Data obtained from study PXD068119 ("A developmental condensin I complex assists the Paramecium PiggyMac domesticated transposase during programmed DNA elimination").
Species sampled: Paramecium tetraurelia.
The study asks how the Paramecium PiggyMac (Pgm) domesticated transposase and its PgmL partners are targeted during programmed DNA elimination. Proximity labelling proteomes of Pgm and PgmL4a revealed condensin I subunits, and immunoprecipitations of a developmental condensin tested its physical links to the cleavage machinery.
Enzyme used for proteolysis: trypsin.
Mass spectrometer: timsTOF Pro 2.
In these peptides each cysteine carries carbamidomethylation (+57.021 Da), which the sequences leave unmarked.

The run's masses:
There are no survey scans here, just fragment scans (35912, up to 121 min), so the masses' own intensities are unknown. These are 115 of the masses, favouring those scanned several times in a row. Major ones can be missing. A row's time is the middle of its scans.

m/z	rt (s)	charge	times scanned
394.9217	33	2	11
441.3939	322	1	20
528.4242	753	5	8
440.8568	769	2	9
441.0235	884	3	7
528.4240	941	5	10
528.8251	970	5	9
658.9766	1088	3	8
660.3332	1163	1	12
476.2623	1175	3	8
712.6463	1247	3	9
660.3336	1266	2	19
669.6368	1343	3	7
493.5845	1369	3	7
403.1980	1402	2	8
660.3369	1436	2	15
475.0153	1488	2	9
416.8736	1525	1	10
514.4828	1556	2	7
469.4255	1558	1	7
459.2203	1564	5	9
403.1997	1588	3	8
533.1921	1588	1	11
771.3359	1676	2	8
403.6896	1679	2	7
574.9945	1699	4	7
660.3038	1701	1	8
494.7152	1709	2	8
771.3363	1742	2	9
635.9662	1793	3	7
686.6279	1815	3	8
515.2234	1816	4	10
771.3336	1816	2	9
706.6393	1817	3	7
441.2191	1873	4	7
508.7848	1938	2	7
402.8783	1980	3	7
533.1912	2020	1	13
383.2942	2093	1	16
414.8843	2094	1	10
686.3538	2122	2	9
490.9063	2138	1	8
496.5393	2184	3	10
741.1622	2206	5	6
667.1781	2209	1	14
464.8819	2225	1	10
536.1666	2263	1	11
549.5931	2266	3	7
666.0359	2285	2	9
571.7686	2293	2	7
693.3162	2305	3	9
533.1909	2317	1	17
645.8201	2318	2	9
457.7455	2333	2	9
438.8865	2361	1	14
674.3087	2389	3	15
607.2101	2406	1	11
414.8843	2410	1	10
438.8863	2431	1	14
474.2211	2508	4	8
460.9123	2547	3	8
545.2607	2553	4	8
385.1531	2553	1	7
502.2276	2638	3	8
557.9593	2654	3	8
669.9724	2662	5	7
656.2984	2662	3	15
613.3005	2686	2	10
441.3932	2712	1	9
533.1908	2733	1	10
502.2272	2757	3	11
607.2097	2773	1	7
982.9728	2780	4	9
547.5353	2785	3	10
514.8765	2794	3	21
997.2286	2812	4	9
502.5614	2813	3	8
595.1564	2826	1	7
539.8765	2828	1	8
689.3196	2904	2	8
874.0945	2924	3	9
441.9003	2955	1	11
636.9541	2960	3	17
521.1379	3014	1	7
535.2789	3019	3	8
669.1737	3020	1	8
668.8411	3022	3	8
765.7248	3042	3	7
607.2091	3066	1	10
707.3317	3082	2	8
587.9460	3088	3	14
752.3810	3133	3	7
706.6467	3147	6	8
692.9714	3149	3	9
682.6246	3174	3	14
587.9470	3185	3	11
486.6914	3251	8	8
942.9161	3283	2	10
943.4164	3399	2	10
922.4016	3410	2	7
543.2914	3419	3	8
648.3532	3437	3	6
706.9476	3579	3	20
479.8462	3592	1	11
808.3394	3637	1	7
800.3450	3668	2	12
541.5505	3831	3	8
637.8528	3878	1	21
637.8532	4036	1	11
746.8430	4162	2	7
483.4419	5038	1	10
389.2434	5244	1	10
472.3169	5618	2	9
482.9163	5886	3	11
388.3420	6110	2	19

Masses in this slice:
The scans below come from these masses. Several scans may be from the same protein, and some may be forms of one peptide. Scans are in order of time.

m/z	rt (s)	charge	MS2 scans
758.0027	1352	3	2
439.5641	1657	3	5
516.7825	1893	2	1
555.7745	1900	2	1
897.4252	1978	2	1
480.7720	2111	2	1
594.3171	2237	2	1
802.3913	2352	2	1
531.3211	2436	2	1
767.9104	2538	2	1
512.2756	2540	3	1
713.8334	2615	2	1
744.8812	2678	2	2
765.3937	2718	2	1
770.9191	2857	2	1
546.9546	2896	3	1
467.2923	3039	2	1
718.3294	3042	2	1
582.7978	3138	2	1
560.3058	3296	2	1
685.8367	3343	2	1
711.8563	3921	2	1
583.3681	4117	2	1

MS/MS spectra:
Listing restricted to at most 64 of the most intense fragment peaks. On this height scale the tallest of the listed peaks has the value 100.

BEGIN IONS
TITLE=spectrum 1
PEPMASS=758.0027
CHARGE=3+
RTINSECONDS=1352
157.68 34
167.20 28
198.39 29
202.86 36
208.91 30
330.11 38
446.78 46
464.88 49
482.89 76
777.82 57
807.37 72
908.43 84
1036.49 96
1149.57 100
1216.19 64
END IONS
Fragment ions:
mz,ion
807.37,y6
908.43,y7
1036.49,y8
1149.57,y9
330.11,b3-NH3
Peptide call: QAM[Oxidation]M[Oxidation]EENEKLQTENNQFR
Estimated probability: 0.60

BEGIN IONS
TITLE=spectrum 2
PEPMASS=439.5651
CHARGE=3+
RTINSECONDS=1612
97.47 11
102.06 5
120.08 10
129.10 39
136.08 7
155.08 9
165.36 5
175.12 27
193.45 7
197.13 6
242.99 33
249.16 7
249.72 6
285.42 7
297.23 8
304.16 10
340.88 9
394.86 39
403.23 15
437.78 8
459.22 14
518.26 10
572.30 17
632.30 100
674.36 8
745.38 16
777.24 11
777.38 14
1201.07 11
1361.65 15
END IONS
Fragment ions:
mz,ion
175.12,y1
304.16,y2
403.23,y3
518.26,y4
632.30,y5
745.38,y6
459.22,b4
572.30,b5
102.06,Imm-E
Peptide call: SKDQILNDVER
Estimated probability: 0.99

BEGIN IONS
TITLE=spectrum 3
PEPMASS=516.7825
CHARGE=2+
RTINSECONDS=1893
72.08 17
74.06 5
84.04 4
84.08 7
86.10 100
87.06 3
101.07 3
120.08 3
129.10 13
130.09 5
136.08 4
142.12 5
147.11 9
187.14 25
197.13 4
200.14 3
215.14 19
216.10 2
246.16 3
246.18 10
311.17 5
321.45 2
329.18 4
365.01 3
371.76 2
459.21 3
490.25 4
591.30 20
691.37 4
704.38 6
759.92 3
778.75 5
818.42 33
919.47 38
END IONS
Fragment ions:
mz,ion
147.11,y1
246.18,y2
490.25,y4
591.30,y5
704.38,y6
818.42,y7
919.47,y8
215.14,b2
329.18,b3
129.10,y1-H2O
130.09,y1-NH3
197.13,b2-H2O
311.17,b3-H2O
187.14,a2
216.10,TN internal
72.08,Imm-V
74.06,Imm-T
84.04,Imm-E-H2O
84.08,Imm-K-NH3
86.10,Imm-L/I
87.06,Imm-N
Peptide call: ITNLTDEVK
Estimated probability: 0.99

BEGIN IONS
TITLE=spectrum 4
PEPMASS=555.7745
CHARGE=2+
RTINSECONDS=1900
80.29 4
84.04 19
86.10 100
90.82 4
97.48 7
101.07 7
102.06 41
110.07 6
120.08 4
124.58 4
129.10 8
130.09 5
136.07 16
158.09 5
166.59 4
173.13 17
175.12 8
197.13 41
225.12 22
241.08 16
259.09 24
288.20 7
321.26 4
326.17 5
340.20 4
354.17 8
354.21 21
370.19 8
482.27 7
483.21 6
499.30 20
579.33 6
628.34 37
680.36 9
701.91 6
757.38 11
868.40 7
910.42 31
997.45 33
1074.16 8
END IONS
Fragment ions:
mz,ion
175.12,y1
288.20,y2
579.33,y4
680.36,y5
910.42,y7
997.45,y8
158.09,y1-NH3
173.13,a2
84.04,Imm-Q-NH3
86.10,Imm-L/I
101.07,Imm-Q
136.07,Imm-Y
Peptide call: ISDDTYQLR
Estimated probability: 0.90

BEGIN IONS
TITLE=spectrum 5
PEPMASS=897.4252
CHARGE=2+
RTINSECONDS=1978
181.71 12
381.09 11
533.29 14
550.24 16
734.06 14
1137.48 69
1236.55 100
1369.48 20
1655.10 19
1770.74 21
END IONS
Fragment ions:
mz,ion
550.24,y4
1137.48,y10
1236.55,y11
Peptide call: IGSNSVVGDNTSIQCSR
Estimated probability: 0.60

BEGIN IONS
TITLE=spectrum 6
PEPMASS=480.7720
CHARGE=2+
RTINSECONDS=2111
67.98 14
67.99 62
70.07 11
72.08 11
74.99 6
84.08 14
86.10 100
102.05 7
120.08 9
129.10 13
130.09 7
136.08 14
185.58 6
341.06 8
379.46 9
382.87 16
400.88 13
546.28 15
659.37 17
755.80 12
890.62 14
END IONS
Fragment ions:
mz,ion
546.28,y4
659.37,y5
86.10,Imm-L/I
102.05,Imm-E
Peptide call: TSILIEER
Estimated probability: 0.90

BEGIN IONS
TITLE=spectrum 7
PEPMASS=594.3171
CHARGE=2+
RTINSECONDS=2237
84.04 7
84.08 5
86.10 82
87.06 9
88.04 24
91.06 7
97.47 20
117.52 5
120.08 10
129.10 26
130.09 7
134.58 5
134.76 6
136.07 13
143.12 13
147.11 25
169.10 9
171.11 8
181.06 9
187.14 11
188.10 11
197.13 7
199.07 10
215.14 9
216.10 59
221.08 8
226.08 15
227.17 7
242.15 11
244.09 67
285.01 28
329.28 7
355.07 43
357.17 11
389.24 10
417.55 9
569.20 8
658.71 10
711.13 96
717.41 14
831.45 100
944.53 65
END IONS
Fragment ions:
mz,ion
147.11,y1
389.24,y3
717.41,y6
831.45,y7
944.53,y8
244.09,b2
357.17,b3
129.10,y1-H2O
130.09,y1-NH3
226.08,b2-H2O
87.06,a1
216.10,a2
242.15,QL internal
84.04,Imm-E-H2O
84.08,Imm-K-NH3
86.10,Imm-L/I
Peptide call: NEINSQLELK
Estimated probability: 0.99

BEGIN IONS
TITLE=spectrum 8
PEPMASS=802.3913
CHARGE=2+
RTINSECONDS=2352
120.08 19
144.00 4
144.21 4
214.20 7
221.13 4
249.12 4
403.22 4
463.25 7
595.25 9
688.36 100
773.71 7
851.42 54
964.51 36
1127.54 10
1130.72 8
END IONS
Fragment ions:
mz,ion
463.25,y4
688.36,y6
851.42,y7
964.51,y8
249.12,b2
221.13,a2
120.08,Imm-F
Peptide call: FTNNYIYPQSQTK
Estimated probability: 0.90

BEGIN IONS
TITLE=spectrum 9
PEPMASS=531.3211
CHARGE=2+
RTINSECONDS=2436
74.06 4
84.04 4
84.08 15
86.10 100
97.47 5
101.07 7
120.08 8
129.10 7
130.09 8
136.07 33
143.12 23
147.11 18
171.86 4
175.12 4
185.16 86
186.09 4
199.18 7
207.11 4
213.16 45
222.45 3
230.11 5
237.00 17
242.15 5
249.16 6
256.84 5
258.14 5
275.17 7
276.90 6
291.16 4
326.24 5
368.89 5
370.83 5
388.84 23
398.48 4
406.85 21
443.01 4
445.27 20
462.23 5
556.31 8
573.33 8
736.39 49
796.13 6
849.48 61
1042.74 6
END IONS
Fragment ions:
mz,ion
147.11,y1
275.17,y2
445.27,y4
573.33,y5
736.39,y6
849.48,y7
213.16,b2
326.24,b3
129.10,y1-H2O
130.09,y1-NH3
258.14,y2-NH3
556.31,y5-NH3
185.16,a2
186.09,QG internal
242.15,IQ internal
84.04,Imm-Q-NH3
84.08,Imm-K-NH3
86.10,Imm-L/I
101.07,Imm-Q
136.07,Imm-Y
Peptide call: VLIYQGIQK
Estimated probability: 0.99

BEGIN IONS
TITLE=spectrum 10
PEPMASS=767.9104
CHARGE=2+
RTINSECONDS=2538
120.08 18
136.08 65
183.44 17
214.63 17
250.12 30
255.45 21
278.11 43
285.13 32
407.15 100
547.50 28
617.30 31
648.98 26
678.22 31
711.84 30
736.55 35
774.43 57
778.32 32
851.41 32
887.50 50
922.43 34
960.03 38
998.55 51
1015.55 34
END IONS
Fragment ions:
mz,ion
774.43,y6
887.50,y7
278.11,b2
407.15,b3
998.55,y8-NH3
250.12,a2
136.08,Imm-Y
Peptide call: NYEIQILEEQKK
Estimated probability: 0.90

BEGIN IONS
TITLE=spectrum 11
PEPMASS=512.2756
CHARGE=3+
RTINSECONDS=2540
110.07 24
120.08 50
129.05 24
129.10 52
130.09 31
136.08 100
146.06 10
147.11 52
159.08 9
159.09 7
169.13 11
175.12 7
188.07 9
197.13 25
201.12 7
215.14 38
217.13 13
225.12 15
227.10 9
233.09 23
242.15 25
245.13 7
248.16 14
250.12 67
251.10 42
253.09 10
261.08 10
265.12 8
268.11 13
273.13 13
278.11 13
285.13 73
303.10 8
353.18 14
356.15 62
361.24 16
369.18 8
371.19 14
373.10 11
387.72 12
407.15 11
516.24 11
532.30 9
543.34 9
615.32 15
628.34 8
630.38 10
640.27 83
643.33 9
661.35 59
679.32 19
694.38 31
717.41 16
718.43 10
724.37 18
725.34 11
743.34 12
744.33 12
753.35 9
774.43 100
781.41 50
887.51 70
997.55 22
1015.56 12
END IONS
The same neutral mass as scan 10, at another charge and at about the same time. Shared peaks include scan 10's b2, b3, y6 and y7.
Fragment ions:
mz,ion
147.11,y1
532.30,y4
661.35,y5
774.43,y6
387.72,y6(2+)
887.51,y7
1015.56,y8
278.11,b2
407.15,b3
129.10,y1-H2O
130.09,y1-NH3
643.33,y5-H2O
261.08,b2-NH3
250.12,a2
353.18,EIQ-H2O internal
371.19,EIQ internal
136.08,Imm-Y
Peptide call: NYEIQILEEQKK
Estimated probability: 0.99

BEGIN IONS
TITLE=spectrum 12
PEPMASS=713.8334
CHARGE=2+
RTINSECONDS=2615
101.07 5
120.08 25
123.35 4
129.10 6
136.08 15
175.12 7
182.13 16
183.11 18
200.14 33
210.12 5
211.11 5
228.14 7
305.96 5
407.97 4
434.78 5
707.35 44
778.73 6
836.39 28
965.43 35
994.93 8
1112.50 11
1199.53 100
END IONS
Fragment ions:
mz,ion
175.12,y1
707.35,y6
836.39,y7
965.43,y8
1112.50,y9
1199.53,y10
228.14,b2
210.12,b2-H2O
211.11,b2-NH3
101.07,a1
200.14,a2
120.08,Imm-F
Peptide call: QVSFEEGQEFAR
Estimated probability: 0.99

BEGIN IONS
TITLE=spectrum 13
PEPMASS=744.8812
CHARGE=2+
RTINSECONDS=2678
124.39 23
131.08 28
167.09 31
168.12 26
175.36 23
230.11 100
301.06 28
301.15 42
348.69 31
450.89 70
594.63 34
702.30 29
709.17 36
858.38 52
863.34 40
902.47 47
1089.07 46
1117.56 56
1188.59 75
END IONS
Fragment ions:
mz,ion
902.47,y8
1117.56,y10
1188.59,y11
230.11,b3
301.15,b4
702.30,b8
131.08,a2
Peptide call: SAAAASQDLEAVDLK
Estimated probability: 0.90

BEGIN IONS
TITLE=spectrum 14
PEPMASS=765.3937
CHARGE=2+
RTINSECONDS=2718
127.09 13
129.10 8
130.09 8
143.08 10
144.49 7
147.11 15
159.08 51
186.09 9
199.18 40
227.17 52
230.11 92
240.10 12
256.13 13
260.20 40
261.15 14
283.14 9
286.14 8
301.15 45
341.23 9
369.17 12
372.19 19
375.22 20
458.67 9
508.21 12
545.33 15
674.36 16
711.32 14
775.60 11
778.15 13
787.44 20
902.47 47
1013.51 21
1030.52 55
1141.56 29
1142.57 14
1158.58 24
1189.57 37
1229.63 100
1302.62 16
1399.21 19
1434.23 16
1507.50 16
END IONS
Fragment ions:
mz,ion
147.11,y1
260.20,y2
375.22,y3
545.33,y5
674.36,y6
787.44,y7
902.47,y8
1030.52,y9
1229.63,y11
159.08,b2
230.11,b3
301.15,b4
372.19,b5
129.10,y1-H2O
130.09,y1-NH3
1013.51,y9-NH3
1141.56,y10-NH3
283.14,b4-H2O
143.08,AA internal
286.14,AVD internal
Peptide call: SAAAAQQDLEAVDLK
Estimated probability: 0.99

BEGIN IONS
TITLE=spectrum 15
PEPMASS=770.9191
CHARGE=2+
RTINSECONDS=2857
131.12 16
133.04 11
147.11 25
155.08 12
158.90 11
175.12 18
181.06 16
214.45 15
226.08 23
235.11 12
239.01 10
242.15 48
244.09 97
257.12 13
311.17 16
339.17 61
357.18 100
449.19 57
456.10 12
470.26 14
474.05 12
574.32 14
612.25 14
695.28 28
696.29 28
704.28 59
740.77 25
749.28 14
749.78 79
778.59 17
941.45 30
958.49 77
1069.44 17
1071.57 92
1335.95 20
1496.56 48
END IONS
Fragment ions:
mz,ion
147.11,y1
574.32,y5
958.49,y8
1071.57,y9
244.09,b2
357.18,b3
470.26,b4
941.45,y8-NH3
226.08,b2-H2O
339.17,b3-H2O
242.15,LQ internal
257.12,QQ internal
Peptide call: ENLLLQQQQADLK
Estimated probability: 0.99

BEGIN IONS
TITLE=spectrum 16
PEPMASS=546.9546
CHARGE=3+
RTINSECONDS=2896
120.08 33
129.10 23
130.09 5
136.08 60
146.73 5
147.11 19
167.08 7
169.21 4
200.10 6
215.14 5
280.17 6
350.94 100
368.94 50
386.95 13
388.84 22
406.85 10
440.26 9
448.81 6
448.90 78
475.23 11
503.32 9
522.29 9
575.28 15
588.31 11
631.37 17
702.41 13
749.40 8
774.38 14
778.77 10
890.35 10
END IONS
Fragment ions:
mz,ion
147.11,y1
503.32,y5
631.37,y6
702.41,y7
575.28,b5
774.38,b7
129.10,y1-H2O
130.09,y1-NH3
120.08,Imm-F
136.08,Imm-Y
Peptide call: KSDPFAQYAQTIAAK
Estimated probability: 0.90

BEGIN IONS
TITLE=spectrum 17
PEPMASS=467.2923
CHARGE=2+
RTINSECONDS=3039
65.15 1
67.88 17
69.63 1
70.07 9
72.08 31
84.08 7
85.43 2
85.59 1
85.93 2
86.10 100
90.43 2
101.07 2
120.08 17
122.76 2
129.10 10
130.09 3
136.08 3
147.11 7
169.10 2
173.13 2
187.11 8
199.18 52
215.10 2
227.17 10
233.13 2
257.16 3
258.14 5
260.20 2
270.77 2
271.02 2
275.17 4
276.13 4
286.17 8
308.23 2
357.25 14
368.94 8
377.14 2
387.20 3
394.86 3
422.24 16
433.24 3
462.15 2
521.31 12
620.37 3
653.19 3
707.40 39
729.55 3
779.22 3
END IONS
Fragment ions:
mz,ion
147.11,y1
275.17,y2
422.24,y3
521.31,y4
620.37,y5
707.40,y6
227.17,b2
129.10,y1-H2O
130.09,y1-NH3
257.16,y2-H2O
258.14,y2-NH3
199.18,a2
169.10,SV-H2O internal
187.11,SV internal
276.13,FQ internal
286.17,SVV internal
433.24,SVVF internal
72.08,Imm-V
84.08,Imm-K-NH3
86.10,Imm-L/I
101.07,Imm-Q
120.08,Imm-F
Peptide call: LLSVVFQK
Estimated probability: 0.99

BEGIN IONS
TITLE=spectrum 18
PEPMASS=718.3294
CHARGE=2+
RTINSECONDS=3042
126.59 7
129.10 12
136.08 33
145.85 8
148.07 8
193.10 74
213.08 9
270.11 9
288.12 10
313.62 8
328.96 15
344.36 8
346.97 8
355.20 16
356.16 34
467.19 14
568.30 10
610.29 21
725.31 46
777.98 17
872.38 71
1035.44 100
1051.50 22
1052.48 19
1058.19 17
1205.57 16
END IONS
Fragment ions:
mz,ion
610.29,y5
725.31,y6
872.38,y7
1035.44,y8
288.12,b3
213.08,b2-H2O
270.11,b3-H2O
136.08,Imm-Y
Peptide call: ETGLYFDQYGSR
Estimated probability: 0.99

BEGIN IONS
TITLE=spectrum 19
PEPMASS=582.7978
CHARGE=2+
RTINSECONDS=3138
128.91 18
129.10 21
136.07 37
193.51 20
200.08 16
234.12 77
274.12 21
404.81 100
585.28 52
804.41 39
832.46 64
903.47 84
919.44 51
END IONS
Fragment ions:
mz,ion
804.41,y7
903.47,b8
129.10,y1-H2O
234.12,a2
Peptide call: NFVTQALEDK
Estimated probability: 0.60

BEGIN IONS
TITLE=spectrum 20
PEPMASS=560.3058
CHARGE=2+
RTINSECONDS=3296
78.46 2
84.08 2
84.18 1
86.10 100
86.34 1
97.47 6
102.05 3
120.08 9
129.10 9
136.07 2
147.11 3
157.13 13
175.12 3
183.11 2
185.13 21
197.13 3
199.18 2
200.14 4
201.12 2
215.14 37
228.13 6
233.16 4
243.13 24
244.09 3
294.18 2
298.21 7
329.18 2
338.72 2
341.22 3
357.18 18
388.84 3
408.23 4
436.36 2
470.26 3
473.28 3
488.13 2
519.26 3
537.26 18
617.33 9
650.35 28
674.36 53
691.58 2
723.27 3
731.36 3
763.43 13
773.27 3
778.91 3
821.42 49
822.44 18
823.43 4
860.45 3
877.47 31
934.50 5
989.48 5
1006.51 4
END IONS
Fragment ions:
mz,ion
147.11,y1
294.18,y2
408.23,y3
537.26,y4
650.35,y5
763.43,y6
877.47,y7
1006.51,y8
243.13,b2
357.18,b3
470.26,b4
129.10,y1-H2O
519.26,y4-H2O
860.45,y7-NH3
989.48,y8-NH3
215.14,a2
329.18,a3
200.14,NL-CO internal
228.13,NL internal
244.09,EN internal
341.22,NLI internal
84.08,Imm-K-NH3
86.10,Imm-L/I
102.05,Imm-E
120.08,Imm-F
Peptide call: LENLIENFK
Estimated probability: 0.99

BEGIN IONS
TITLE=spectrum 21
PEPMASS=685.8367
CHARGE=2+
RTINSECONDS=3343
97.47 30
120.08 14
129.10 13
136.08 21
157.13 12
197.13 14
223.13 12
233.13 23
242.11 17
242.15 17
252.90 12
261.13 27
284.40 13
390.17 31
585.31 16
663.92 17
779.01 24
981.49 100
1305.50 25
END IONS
Fragment ions:
mz,ion
585.31,y5
981.49,y9
261.13,b2
390.17,b3
129.10,y1-H2O
197.13,b2-CH4SO
233.13,a2
120.08,Imm-F
136.08,Imm-Y
Peptide call: M[Oxidation]LEPLGEGAYFK
Estimated probability: 0.90

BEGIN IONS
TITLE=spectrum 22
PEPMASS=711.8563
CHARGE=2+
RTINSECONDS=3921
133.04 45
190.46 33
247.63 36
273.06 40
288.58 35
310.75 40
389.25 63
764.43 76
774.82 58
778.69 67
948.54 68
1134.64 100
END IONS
Fragment ions:
mz,ion
389.25,y3
764.43,y6
948.54,y8
133.04,a1
Peptide call: CEANALFIDTLR
Estimated probability: 0.90

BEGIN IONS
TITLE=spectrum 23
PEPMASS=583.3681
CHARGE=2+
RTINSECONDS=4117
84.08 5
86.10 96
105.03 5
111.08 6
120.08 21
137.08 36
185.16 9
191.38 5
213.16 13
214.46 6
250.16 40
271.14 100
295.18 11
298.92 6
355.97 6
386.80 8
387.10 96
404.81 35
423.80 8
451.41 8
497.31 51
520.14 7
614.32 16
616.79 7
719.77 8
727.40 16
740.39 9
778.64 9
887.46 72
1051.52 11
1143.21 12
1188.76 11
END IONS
Fragment ions:
mz,ion
614.32,y5
727.40,y6
213.16,b2
185.16,a2
86.10,Imm-L/I
Peptide call: IVIILPDNIR
Estimated probability: 0.90

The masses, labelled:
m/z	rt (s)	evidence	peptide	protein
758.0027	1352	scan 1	QAM[Oxidation]M[Oxidation]EENEKLQTENNQFR (uncertain)	B box-type domain-containing protein (A0DQP8), if the peptide is right
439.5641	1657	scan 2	SKDQILNDVER	Bromo domain-containing protein (A0DXX8)
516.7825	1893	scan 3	ITNLTDEVK	B box-type domain-containing protein (A0DQP8)
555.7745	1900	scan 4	ISDDTYQLR	Bromo domain-containing protein (A0DXX8)
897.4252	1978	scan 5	IGSNSVVGDNTSIQCSR (uncertain)	Uncharacterized protein (A0CBQ8), if the peptide is right
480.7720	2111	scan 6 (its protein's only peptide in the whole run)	TSILIEER	Chromosome undetermined scaffold_124, whole genome shotgun sequence (A0BS08) (rests on one peptide)
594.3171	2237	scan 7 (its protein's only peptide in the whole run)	NEINSQLELK	TLDc domain-containing protein (A0E6U6) (rests on one peptide)
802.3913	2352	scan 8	FTNNYIYPQSQTK	B box-type domain-containing protein (A0DQP8)
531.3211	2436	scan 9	VLIYQGIQK	Uncharacterized protein (A0E2T5)
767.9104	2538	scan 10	NYEIQILEEQKK	Uncharacterized protein (A0E2T5)
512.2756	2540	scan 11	NYEIQILEEQKK	Uncharacterized protein (A0E2T5)
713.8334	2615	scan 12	QVSFEEGQEFAR	Chromosome undetermined scaffold_61, whole genome shotgun sequence (Q3SDL7)
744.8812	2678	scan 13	SAAAASQDLEAVDLK	a variant or close relative of Trichocyst matrix protein (A0DHB3)
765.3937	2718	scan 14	SAAAAQQDLEAVDLK	Trichocyst matrix protein (A0DHB3)
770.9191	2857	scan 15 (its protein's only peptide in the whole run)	ENLLLQQQQADLK	Chromosome undetermined scaffold_1, whole genome shotgun sequence (Q6BGJ9) (rests on one peptide)
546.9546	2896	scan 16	KSDPFAQYAQTIAAK	KOW domain-containing protein (A0DIQ7)
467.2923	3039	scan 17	LLSVVFQK	cystathionine beta-synthase (A0D2L1)
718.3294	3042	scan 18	ETGLYFDQYGSR	Uncharacterized protein (A0CBQ8)
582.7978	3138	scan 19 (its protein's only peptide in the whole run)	NFVTQALEDK (uncertain)	Thioredoxin domain-containing protein (A0BSE8), if the peptide is right (rests on one peptide)
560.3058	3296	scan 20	LENLIENFK	B box-type domain-containing protein (A0DQP8)
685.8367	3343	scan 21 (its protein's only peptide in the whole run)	M[Oxidation]LEPLGEGAYFK	Chromosome undetermined scaffold_1, whole genome shotgun sequence (Q6BG54) (rests on one peptide)
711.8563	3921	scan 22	CEANALFIDTLR	Trichocyst matrix protein (A0DHB3)
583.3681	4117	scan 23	IVIILPDNIR	cystathionine beta-synthase (A0D2L1)

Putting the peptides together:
- Scans 2 and 4: 2 peptides of Bromo domain-containing protein (GSPATT00021519001, A0DXX8). These scans cover residues 1157-1165 and 1265-1275 of its 1330 residues.
- Scans 3, 8 and 20: 3 peptides of B box-type domain-containing protein (GSPATT00002765001, A0DQP8). These scans cover residues 143-155, 243-251 and 362-370 of its 438 residues. Scan 1 may belong here too.
- Scans 9, 10 and 11: 2 peptides of Uncharacterized protein (GSPATT00022774001, A0E2T5). These scans cover residues 185-196 and 347-355 of its 498 residues.
- Scans 13, 14 and 22: 3 peptides of Trichocyst matrix protein (GSPATT00016817001, A0DHB3) or of its close relatives.
- Scans 17 and 23: 2 peptides of cystathionine beta-synthase (GSPATT00012786001, A0D2L1). These scans cover residues 333-342 and 416-423 of its 491 residues.